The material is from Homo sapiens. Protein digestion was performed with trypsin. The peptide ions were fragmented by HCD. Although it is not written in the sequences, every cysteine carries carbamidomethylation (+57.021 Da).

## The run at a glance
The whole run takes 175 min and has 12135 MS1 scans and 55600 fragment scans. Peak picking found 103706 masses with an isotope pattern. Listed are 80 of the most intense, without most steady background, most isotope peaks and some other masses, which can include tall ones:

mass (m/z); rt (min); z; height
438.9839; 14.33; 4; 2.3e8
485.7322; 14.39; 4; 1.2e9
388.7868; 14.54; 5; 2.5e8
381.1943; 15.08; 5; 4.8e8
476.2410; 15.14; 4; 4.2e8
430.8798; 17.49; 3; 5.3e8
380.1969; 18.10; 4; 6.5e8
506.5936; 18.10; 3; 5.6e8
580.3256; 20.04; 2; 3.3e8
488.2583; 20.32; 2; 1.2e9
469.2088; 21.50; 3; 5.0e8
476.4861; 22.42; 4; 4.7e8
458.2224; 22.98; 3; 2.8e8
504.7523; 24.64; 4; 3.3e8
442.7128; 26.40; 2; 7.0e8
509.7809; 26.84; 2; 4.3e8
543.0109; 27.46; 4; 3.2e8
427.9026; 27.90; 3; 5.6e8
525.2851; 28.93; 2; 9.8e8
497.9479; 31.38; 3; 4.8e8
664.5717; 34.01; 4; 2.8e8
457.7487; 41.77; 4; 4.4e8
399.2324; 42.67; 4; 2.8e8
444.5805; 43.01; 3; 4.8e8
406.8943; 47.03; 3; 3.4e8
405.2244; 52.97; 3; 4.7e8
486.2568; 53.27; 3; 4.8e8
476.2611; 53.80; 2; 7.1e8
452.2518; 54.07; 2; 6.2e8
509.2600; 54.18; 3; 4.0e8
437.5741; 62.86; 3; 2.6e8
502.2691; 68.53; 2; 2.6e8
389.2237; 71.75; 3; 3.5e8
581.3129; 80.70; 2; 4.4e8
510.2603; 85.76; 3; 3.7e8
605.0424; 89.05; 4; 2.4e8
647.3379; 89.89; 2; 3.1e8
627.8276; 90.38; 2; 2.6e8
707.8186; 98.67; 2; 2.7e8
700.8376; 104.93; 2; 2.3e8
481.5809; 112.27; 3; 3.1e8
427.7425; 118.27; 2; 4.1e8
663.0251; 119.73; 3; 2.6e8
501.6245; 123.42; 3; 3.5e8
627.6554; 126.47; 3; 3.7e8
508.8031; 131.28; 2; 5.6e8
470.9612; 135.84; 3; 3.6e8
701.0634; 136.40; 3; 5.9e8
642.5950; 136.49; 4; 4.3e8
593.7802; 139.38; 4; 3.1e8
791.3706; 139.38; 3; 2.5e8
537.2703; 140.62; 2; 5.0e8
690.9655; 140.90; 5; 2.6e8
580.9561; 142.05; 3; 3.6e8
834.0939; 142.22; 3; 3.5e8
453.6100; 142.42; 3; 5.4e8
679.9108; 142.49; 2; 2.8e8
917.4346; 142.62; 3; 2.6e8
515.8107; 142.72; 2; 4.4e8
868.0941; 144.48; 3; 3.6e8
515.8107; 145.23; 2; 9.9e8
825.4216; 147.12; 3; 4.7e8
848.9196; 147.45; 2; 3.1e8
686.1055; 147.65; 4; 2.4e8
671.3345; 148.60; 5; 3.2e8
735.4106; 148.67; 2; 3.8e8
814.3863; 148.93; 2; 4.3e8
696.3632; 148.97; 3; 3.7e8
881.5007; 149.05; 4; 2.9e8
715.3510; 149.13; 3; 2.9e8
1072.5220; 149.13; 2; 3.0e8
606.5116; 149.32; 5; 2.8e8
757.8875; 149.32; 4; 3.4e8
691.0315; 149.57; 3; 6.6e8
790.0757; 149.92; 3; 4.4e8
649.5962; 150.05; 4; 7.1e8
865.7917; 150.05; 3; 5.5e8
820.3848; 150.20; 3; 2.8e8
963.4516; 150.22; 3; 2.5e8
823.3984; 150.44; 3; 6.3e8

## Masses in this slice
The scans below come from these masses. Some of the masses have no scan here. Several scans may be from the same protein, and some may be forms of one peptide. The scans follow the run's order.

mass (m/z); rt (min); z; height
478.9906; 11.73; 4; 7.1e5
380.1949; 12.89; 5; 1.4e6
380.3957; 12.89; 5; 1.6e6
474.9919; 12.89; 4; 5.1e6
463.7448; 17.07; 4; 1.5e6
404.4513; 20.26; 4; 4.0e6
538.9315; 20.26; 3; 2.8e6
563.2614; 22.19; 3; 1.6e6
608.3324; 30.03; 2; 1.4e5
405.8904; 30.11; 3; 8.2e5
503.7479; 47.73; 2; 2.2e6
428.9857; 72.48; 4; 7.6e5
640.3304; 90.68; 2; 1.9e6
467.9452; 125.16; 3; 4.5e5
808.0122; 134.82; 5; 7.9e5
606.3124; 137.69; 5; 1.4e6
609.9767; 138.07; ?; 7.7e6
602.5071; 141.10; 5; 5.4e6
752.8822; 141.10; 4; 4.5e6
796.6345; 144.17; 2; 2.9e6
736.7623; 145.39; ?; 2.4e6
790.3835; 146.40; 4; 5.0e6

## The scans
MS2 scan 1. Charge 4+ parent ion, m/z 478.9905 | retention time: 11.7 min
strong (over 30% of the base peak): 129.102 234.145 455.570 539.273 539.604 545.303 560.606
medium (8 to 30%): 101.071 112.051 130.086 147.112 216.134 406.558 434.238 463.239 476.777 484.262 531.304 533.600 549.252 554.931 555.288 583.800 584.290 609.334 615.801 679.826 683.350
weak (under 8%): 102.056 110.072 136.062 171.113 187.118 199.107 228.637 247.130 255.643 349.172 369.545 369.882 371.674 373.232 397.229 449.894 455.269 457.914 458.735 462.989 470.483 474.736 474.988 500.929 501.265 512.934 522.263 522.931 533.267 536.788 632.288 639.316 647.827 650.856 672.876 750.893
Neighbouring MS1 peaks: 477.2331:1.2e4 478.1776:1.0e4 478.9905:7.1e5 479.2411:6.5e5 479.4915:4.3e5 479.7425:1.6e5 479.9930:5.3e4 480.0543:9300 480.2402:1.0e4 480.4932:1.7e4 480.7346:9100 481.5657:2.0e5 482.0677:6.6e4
Call: ARQQAQIRHQM(ox)AEDSK
Est. probability: 0.99
Peak annotations:
ion	m/z
y2	234.145
b14+++	560.606
y1-H2O	129.102
b11+++	455.570
b9++	545.303
b10++	609.334
b8++	476.777
y1	147.112
b10+++	406.558
b4	484.262
y1-NH3	130.086
immonium Q	101.071
y5	549.252
y10-CH4SO++	583.800
y2-H2O	216.134
p-CH4SO++++ M+1	463.239
y11++	679.826
y10++	615.801
b9-NH3++	536.788
p-CH4SO++++	462.989
b13+++	522.263
p-NH3++++	474.736
y11-CH4SO++	647.827
p-NH3++++ M+1	474.988
y3	349.172
y6-CH4SO	632.288
immonium E	102.056
immonium H	110.072

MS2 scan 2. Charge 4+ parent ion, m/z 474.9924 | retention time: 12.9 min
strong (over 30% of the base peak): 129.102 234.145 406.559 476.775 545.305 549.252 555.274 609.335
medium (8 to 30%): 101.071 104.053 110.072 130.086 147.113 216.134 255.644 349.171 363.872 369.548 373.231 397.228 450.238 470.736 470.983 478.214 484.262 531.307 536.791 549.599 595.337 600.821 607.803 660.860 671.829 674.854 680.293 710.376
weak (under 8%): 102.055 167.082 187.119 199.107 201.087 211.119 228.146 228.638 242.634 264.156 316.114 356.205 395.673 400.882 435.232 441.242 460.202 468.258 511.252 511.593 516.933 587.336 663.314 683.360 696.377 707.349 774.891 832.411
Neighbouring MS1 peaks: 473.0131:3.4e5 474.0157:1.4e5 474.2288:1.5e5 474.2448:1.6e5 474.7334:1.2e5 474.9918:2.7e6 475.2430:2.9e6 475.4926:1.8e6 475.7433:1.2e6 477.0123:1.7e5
Compared with scan 1, this peptide measures about 15.99 Da lighter. The peaks in common include scan 1's b8++, b9++, b10++, b10+++, y1, y2, y3 and y5. Shifted by that mass, divided by the ion's charge: scan 1's b11+++ to 450.238, b13+++ to 516.933, b14+++ to 555.274, y10++ to 607.803, y11++ to 671.829.
Call: ARQQAQIRHQMAEDSK
Est. probability: 0.99
Peak annotations:
ion	m/z
y2	234.145
b9++	545.305
b10++	609.335
b10+++	406.559
y1-H2O	129.102
b14+++	555.274
b8++	476.775
y5	549.252
immonium Q	101.071
y1	147.113
b4	484.262
y2-H2O	216.134
y1-NH3	130.086
y3	349.171
b9-NH3++	536.791
immonium M	104.053
b11++	674.854
y10++	607.803
y6	680.293
immonium H	110.072
y11++	671.829
p-NH3++++	470.736
p-NH3++++ M+1	470.983
b10-NH3++	600.821
b11+++	450.238
y4	478.214
b12++	710.376
b9+++	363.872
b2-NH3	211.119
int AE	201.087
b13+++	516.933
y7-H2O++	395.673
y4-H2O	460.202
b3	356.205
y11-NH3++	663.314
int AED	316.114
b6	683.360
b8-NH3++	468.258
b4++	242.634
immonium E	102.055
b13++	774.891
b14++	832.411
y12++	707.349
b2	228.146

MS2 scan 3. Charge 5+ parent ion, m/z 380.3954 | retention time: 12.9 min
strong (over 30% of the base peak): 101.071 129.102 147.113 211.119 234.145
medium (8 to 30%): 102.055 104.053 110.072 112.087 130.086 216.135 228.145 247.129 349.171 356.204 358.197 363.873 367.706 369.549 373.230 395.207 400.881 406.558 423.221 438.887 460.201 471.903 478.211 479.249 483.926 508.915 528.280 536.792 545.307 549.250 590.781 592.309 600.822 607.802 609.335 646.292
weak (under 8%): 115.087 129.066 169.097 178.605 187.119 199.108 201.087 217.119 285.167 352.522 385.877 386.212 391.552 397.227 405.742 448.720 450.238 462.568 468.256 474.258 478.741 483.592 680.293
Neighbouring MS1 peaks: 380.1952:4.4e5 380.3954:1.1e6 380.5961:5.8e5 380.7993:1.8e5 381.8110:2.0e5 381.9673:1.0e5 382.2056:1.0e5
Call: ARQQAQIRHQMAEDSK with an M+1 precursor
Est. probability: 0.99
Peak annotations:
ion	m/z
y2	234.145
y1-H2O	129.102
b2-NH3	211.119
immonium Q	101.071
y1	147.113
b2	228.145
y5	549.250
y1-NH3	130.086
immonium M	104.053
immonium H	110.072
b9++	545.307
b10+++	406.558
b9-NH3++	536.792
y3	349.171
y2-H2O	216.135
b10++	609.335
immonium E	102.055
y4	478.211
y4-H2O	460.201
b10-NH3++	600.822
b3	356.204
y12+++	471.903
b9+++	363.873
y10++	607.802
immonium R-NH3	112.087
b8-NH3++	468.256
int AE	201.087
b11+++	450.238
int RQ	285.167
y6	680.293
y2-NH3	217.119
b3++	178.605

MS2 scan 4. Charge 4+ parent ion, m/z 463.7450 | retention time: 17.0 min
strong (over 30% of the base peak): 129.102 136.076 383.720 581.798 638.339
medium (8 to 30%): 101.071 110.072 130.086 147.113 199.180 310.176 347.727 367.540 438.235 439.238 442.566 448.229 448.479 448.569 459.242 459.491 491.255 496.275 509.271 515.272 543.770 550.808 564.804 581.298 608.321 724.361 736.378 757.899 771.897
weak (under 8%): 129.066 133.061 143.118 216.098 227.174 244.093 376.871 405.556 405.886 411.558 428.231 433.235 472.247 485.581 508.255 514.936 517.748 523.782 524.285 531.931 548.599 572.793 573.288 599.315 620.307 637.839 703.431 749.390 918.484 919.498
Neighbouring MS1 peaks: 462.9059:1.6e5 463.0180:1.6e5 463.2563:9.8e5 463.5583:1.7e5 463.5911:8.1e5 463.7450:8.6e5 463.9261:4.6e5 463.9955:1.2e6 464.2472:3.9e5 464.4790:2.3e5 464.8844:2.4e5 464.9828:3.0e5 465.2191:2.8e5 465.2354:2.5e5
Call: AGLPRRDPAGHSQAGAYK
Est. probability: 0.99
Peak annotations:
ion	m/z
b7++	383.720
immonium Y	136.076
y1-H2O	129.102
y1-NH3	130.086
y1	147.113
immonium H	110.072
b11++	564.804
y5	509.271
b10++	496.275
b15+++	491.255
y11++	543.770
b16++	771.897
b15++	736.378
y2	310.176
y4	438.235
b12++	608.321
b13+++	448.569
a2	101.071
y7	724.361
p-NH3++++	459.491
p-H2O++++	459.242
b12-H2O++	599.315
b14+++	472.247
y6-NH3	620.307
b12+++	405.886
b11+++	376.871
int SQ	216.098
b2	129.066
b16+++	514.936

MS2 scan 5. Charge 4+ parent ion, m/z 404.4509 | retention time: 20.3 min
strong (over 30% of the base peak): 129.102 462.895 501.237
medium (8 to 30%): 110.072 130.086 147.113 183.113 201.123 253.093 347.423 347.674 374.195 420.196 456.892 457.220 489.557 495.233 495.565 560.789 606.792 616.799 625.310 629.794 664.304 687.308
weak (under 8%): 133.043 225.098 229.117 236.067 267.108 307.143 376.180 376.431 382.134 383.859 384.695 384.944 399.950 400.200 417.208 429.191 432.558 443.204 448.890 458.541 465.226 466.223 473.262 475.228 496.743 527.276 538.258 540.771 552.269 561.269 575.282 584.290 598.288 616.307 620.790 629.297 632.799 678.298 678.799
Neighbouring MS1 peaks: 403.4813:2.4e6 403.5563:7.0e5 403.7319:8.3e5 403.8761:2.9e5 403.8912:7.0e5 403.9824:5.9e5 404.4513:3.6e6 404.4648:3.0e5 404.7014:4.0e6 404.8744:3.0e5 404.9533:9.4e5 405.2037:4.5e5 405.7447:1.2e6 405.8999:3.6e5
Call: LDHEIRMREGACK
Est. probability: 0.99
Peak annotations:
ion	m/z
y11+++	462.895
y12+++	501.237
y1-H2O	129.102
immonium H	110.072
y10++	625.310
y9+++	374.195
y1-NH3	130.086
y11++++	347.423
int DH	253.093
y1	147.113
a2	201.123
y9++	560.789
y11++++ M+1	347.674
y10-NH3++	616.799
p-H2O++++	399.950
y10+++	417.208
immonium C(cam)	133.043
p-H2O++++ M+1	400.200
b2	229.117
y10-H2O++	616.307
int HE	267.108
int DH-CO	225.098
int DHE	382.134
y2	307.143
y12++++ M+1	376.431
y12++++	376.180

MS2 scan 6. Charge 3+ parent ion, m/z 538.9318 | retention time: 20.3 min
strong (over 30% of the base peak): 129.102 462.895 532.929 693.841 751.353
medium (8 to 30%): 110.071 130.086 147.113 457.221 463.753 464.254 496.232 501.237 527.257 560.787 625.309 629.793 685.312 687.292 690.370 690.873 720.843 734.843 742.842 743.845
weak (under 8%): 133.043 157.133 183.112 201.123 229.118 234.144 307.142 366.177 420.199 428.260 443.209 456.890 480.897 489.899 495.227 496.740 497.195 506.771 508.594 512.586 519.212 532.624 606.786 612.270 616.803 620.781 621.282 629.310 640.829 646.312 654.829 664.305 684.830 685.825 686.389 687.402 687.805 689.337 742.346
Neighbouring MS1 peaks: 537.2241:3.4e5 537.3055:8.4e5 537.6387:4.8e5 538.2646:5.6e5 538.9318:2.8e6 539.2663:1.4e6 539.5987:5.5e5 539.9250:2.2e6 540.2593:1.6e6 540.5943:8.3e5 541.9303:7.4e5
Same neutral mass as scan 5, at another charge and at about the same time. Shared peaks include scan 5's b2, y1, y2, y9++, y10++, y11+++ and y12+++.
Call: LDHEIRMREGACK
Est. probability: 0.99
Peak annotations:
ion	m/z
y11+++	462.895
y12++	751.353
y11++	693.841
p-H2O+++	532.929
y1-H2O	129.102
y12+++	501.237
immonium H	110.071
y1	147.113
y9++	560.787
y1-NH3	130.086
y10++	625.309
b12++	734.843
y12-NH3++	742.842
a2	201.123
b11++	654.829
b2	229.118
b3	366.177
y12-H2O++	742.346
y10-NH3++	616.803
y11-H2O++	684.830
b11-NH3++	646.312
y2	307.142
immonium C(cam)	133.043

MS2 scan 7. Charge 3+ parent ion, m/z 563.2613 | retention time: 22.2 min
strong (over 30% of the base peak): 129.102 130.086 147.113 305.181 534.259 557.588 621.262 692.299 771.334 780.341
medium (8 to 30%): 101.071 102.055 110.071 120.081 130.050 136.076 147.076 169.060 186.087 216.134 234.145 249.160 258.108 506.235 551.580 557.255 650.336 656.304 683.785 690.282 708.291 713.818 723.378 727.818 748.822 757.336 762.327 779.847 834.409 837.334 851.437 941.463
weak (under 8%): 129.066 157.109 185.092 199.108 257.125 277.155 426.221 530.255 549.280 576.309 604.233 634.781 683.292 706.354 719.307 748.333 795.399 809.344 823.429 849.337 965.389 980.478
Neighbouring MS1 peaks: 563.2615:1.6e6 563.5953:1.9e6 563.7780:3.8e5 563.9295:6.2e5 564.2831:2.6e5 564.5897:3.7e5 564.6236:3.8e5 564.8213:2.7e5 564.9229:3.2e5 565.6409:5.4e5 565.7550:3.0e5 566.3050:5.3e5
Call: RYGEDSEQFRDASK
Est. probability: 0.99
Peak annotations:
ion	m/z
b11++	692.299
y1-H2O	129.102
b5	621.262
b13++	771.334
y1	147.113
y1-NH3	130.086
p-NH3+++	557.588
y3	305.181
y9++	534.259
b12++	727.818
p-H2O+++	557.255
immonium E	102.055
y13-H2O++	757.336
b7	837.334
b13-H2O++	762.327
b6	708.291
y2	234.145
y6	723.378
b4	506.235
immonium Y	136.076
y7	851.437
immonium Q	101.071
b11-NH3++	683.785
y2-H2O	216.134
immonium F	120.081
y7-NH3	834.409
b6-H2O	690.282
int EQ	258.108
b10++	634.781
y6-NH3	706.354
b8	965.389
b11-H2O++	683.292
y7++	426.221
a7	809.344
y5	576.309
y8	980.478
b5-NH3	604.233
b12-NH3++	719.307

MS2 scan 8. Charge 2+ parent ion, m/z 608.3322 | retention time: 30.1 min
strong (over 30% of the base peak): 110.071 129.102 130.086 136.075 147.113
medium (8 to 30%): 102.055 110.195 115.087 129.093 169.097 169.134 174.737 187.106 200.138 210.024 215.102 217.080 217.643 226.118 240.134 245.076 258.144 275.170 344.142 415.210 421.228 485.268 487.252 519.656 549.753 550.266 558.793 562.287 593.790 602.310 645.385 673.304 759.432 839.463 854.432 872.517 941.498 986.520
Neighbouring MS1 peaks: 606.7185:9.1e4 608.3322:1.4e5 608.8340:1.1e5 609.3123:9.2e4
Call: VDELNKEIQK
Est. probability: 0.99
Peak annotations:
ion	m/z
y1-H2O	129.102
y1	147.113
y1-NH3	130.086
y2-NH3	258.144
immonium E	102.055
b2	215.102
a2	187.106
y7	872.517
y6	759.432
y2	275.170
y9++	558.793
b8	941.498
b3	344.142
int ELNK	485.268
y5	645.385

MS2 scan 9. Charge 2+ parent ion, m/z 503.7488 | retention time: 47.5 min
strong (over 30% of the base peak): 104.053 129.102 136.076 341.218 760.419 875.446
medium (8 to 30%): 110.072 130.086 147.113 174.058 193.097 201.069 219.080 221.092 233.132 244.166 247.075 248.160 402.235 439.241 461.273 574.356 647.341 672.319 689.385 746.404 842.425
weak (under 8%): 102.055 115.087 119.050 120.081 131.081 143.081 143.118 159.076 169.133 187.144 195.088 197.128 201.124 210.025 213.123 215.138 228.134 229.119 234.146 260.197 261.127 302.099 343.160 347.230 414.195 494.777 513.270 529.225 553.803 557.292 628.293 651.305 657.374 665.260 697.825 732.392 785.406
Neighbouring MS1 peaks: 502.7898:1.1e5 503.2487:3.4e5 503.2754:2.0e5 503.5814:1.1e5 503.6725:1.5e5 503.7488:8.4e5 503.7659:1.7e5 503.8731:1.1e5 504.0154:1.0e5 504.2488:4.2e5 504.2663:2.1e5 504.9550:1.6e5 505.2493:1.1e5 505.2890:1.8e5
Call: MDADINVTK
Est. probability: 0.99
Peak annotations:
ion	m/z
immonium M	104.053
y1-H2O	129.102
y8	875.446
y7	760.419
b2	247.075
y1	147.113
y1-NH3	130.086
a2	219.080
y5	574.356
y6	689.385
y2	248.160
y4	461.273
int DAD	302.099
int ADIN	414.195
y3	347.230
int DIN	343.160

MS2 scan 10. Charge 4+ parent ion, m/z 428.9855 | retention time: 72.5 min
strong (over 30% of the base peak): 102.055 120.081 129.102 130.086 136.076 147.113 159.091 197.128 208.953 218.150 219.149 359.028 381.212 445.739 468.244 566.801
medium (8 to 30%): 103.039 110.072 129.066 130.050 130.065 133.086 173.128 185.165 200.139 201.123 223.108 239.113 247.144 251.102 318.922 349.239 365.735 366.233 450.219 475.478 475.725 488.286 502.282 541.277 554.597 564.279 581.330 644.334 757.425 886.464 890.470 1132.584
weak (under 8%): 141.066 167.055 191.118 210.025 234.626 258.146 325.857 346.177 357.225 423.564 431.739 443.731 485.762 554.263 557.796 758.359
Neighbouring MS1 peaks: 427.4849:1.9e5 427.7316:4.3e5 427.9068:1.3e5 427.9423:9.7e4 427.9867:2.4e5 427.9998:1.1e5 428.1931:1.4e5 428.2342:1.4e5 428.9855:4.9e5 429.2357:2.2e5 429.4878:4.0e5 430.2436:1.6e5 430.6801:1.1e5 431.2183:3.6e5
Call: FVKERTEIELSYAK
Est. probability: 0.99
Peak annotations:
ion	m/z
immonium F	120.081
y1-H2O	129.102
y4	468.244
a2	219.149
y1	147.113
immonium Y	136.076
y2	218.150
b7++	445.739
immonium E	102.055
y1-NH3	130.086
b9++	566.801
y3	381.212
b8++	502.282
int SY-CO	223.108
y5	581.330
b2	247.144
y2-NH3	201.123
int SY	251.102
b7	890.470
y2-H2O	200.139
y4++	234.626
b9-H2O++	557.796
int KE	258.146
b3-H2O	357.225

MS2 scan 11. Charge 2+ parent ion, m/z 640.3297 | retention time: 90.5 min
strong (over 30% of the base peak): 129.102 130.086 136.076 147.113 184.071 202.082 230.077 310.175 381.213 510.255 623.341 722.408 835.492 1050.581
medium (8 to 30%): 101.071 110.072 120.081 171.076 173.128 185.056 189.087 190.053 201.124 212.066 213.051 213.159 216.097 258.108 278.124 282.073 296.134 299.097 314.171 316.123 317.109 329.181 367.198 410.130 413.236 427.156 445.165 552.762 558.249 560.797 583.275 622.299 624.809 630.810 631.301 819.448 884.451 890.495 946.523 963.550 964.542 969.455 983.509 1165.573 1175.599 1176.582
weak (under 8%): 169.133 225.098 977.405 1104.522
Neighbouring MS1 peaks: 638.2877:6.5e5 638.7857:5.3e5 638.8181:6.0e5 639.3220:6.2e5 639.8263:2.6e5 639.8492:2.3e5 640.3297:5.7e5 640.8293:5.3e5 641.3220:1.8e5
Call: NDSQLVIEAYK
Est. probability: 0.99
Peak annotations:
ion	m/z
b2	230.077
y6	722.408
y7	835.492
y5	623.341
y1	147.113
y1-H2O	129.102
y2	310.175
y9	1050.581
immonium Y	136.076
y4	510.255
y1-NH3	130.086
a2	202.082
y3	381.213
int SQ	216.097
y8	963.550
b3-H2O	299.097
immonium Q	101.071
y8-NH3	946.523
b2-NH3	213.051
b3	317.109
b4-H2O	427.156
int SQL	329.181
b4	445.165
b5	558.249
int LV	213.159
b2-H2O	212.066
int IEA	314.171
int VIEA	413.236

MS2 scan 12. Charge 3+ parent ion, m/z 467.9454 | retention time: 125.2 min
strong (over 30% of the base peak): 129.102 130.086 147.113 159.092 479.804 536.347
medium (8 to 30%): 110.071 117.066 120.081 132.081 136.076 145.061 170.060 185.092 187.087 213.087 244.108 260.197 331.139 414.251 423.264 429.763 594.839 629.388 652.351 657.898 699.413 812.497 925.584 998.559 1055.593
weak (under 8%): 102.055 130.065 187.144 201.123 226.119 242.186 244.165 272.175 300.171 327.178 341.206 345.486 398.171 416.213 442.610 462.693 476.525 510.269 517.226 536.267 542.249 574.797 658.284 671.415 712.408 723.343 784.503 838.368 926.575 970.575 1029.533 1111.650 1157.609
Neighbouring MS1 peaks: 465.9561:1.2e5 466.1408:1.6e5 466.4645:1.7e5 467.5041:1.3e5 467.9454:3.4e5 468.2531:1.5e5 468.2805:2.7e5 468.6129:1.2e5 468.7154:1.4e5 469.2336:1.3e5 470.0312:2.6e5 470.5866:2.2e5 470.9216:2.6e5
Call: SGWLLRQSTILK
Est. probability: 0.99
Peak annotations:
ion	m/z
immonium W	159.092
y9++	536.347
y1-H2O	129.102
y1	147.113
y1-NH3	130.086
y8++	479.804
y10++	629.388
y11++	657.898
a2	117.066
y2	260.197
b2	145.061
b3	331.139
int GW	244.108
y7++	423.264
y5-H2O++	272.175
y2-H2O	242.186
y6-H2O	671.415
y3++	187.144
int WL	300.171

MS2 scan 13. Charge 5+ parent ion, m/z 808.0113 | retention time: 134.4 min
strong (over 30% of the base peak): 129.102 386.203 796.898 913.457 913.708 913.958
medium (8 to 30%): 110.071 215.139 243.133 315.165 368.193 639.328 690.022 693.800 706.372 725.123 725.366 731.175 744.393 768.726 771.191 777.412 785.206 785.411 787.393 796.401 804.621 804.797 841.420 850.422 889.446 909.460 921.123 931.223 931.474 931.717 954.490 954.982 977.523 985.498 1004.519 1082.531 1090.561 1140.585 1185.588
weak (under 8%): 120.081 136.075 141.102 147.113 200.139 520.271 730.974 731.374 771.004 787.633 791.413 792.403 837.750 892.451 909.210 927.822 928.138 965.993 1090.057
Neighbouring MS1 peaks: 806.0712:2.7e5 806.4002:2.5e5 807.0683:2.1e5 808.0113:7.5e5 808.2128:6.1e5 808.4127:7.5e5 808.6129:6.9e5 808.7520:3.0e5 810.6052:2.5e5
Call: DAKAPPGCLTPERIPEVHHISQDPLHYSIASVSASQK
Est. probability: 0.90
Peak annotations:
ion	m/z
y1-H2O	129.102
b4	386.203
immonium H	110.071
y14++	744.393
b4-H2O	368.193
y10	977.523
y8	777.412
y17++	909.460
y11	1140.585
b23+++	850.422
y7	706.372
y12++	639.328
b3	315.165
y21+++	768.726
y19+++	690.022
y1	147.113
y18++	965.993
immonium Y	136.075
y5	520.271

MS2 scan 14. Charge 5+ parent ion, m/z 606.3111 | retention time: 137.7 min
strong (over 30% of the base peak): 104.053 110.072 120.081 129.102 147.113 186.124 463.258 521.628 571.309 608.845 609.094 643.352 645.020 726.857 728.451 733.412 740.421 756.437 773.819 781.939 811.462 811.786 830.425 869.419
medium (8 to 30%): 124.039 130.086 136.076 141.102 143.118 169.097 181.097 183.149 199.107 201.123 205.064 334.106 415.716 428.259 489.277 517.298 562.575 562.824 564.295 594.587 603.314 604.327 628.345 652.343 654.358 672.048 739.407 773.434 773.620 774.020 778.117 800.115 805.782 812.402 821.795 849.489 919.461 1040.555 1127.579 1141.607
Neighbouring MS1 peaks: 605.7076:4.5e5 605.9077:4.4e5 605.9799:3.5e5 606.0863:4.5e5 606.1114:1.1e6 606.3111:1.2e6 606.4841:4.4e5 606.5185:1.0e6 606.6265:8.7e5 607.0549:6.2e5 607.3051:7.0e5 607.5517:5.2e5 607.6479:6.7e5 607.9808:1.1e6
Call: VRSGVSGIVGM(ox)EVDGLPFHNTHAEMIQK with an M+3 precursor
Est. probability: 0.60
Next best: other (0.40)
Peak annotations:
ion	m/z
y1-H2O	129.102
b7	643.352
b8	756.437
y12++	726.857
immonium M	104.053
b2-NH3++	120.081
immonium H	110.072
y1	147.113
y15++	869.419
b9++	428.259
y1-NH3	130.086
b8-NH3	739.407
int GM(ox)E	334.106

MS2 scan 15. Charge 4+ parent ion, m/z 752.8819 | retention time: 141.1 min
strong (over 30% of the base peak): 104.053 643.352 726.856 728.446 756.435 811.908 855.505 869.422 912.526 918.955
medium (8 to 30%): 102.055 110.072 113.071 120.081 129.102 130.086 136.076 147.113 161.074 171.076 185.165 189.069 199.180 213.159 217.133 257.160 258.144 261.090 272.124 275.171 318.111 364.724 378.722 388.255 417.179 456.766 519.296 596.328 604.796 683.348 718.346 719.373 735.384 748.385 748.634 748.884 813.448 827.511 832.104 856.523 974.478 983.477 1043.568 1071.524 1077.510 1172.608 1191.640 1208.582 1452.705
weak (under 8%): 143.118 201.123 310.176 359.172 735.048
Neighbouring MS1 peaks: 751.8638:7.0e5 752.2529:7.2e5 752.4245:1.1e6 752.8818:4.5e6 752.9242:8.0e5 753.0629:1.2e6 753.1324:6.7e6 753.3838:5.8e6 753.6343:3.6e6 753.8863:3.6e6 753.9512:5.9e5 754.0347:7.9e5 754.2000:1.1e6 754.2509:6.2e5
Call: VRSGVSGIVGMEVDGLPFHNTHAEMIQK
Est. probability: 0.99
Peak annotations:
ion	m/z
b8	756.435
y12++	726.856
b7	643.352
b10	912.526
y15++	869.422
b9	855.505
y14++	811.908
y16++	918.955
a8	728.446
immonium M	104.053
y19++	1077.510
y12	1452.705
p-H2O++++ M+2	748.884
y2-NH3	258.144
y1-H2O	129.102
b12	1172.608
p-H2O++++ M+1	748.634
y2	275.171
y17++	983.477
y1	147.113
a9	827.511
int GM	189.069
p-H2O++++	748.385
int GME	318.111
b11	1043.568
immonium H	110.072
b10++	456.766
int GM-CO	161.074
y10++	604.796
b2-NH3++	120.081
int ME	261.090
y4	519.296
int IV	213.159
y9	1071.524
b8++	378.722
y6	719.373
y1-NH3	130.086
y2-H2O	257.160
y17-H2O++	974.478
immonium E	102.055
y3	388.255
int VDG	272.124
int VGME	417.179
y12-NH3++	718.346
y10	1208.582
int IV-CO	185.165

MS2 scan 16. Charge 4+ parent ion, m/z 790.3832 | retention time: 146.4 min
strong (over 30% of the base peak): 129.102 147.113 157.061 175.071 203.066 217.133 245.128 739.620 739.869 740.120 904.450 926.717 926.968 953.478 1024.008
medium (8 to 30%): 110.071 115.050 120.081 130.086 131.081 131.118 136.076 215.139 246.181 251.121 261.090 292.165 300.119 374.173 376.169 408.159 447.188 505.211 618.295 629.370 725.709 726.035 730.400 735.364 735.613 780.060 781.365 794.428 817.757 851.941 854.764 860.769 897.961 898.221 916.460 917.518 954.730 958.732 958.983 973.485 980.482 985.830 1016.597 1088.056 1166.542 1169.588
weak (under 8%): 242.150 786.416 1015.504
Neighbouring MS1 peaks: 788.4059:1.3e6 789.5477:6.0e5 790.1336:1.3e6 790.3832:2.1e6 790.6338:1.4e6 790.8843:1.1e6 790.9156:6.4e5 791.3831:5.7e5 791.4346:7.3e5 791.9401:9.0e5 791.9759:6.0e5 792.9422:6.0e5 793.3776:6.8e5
Call: SDPFMEIYKTNEDQSDQLVWRTEVVK with an M+1 precursor
Est. probability: 0.99
Peak annotations:
ion	m/z
int PF-CO	217.133
y24++++ M+1	739.869
int PF	245.128
y22+++	904.450
y24++++ M+2	740.120
y1-H2O	129.102
y24++++	739.620
y17++	1024.008
y1	147.113
b2	203.066
y23+++	953.478
a2	175.071
immonium F	120.081
int PFME	505.211
y21+++	860.769
y19+++	780.060
y19++	1169.588
y1-NH3	130.086
y24+++	985.830
y13++	794.428
int ME	261.090
y10++	629.370
y2	246.181
immonium Y	136.076
y16++	973.485
y18++	1088.056
y14++	851.941
y20+++	817.757
int PFM	376.169
y7	917.518
y12++	730.400
int PFMEI	618.295
int YK	292.165
y18+++	725.709
int MEI	374.173
b3	300.119
y15++	916.460
y8	1016.597
b4	447.188
int PFMEIY	781.365
int FME	408.159
int QL	242.150
y17-NH3++	1015.504

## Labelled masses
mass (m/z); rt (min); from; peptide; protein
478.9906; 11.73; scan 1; ARQQAQIRHQM(ox)AEDSK; FNBP1
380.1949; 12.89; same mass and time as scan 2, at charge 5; ARQQAQIRHQMAEDSK; FNBP1
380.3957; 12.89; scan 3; ARQQAQIRHQMAEDSK with an M+1 precursor; FNBP1
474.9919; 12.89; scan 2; ARQQAQIRHQMAEDSK; FNBP1
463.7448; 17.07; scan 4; AGLPRRDPAGHSQAGAYK; a variant or close relative of DGLUCY
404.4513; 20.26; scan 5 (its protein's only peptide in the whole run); LDHEIRMREGACK; RTKN (rests on one peptide)
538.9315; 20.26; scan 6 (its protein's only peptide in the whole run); LDHEIRMREGACK; RTKN (rests on one peptide)
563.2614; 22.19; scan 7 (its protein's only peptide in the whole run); RYGEDSEQFRDASK; ATP6AP2 (rests on one peptide)
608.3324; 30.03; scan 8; VDELNKEIQK; FNBP1
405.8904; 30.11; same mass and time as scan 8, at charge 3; VDELNKEIQK; FNBP1
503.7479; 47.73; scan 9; MDADINVTK; FNBP1
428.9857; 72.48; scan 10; FVKERTEIELSYAK; FNBP1
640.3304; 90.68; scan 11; NDSQLVIEAYK; FNBP1
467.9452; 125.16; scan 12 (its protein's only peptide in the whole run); SGWLLRQSTILK; PLEKHB2 (rests on one peptide)
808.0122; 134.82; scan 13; DAKAPPGCLTPERIPEVHHISQDPLHYSIASVSASQK; DGLUCY
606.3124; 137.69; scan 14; VRSGVSGIVGM(ox)EVDGLPFHNTHAEMIQK with an M+3 precursor (uncertain); DGLUCY, if the peptide is right
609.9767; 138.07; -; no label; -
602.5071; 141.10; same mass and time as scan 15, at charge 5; VRSGVSGIVGMEVDGLPFHNTHAEMIQK; DGLUCY
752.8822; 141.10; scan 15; VRSGVSGIVGMEVDGLPFHNTHAEMIQK; DGLUCY
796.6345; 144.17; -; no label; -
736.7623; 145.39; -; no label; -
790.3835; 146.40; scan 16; SDPFMEIYKTNEDQSDQLVWRTEVVK with an M+1 precursor; CPNE6

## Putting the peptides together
- Scans 1, 2, 3, 8, 9, 10 and 11: 5 peptides of Formin-binding protein 1 (FNBP1, Q96RU3). These scans cover residues 31-44, 158-166, 172-187, 263-273 and 418-427 of its 617 residues.
- Scans 4, 13 and 15: 3 peptides of D-glutamate cyclase, mitochondrial (DGLUCY, Q7Z3D6) or of its close relatives. Scan 14 may belong here too.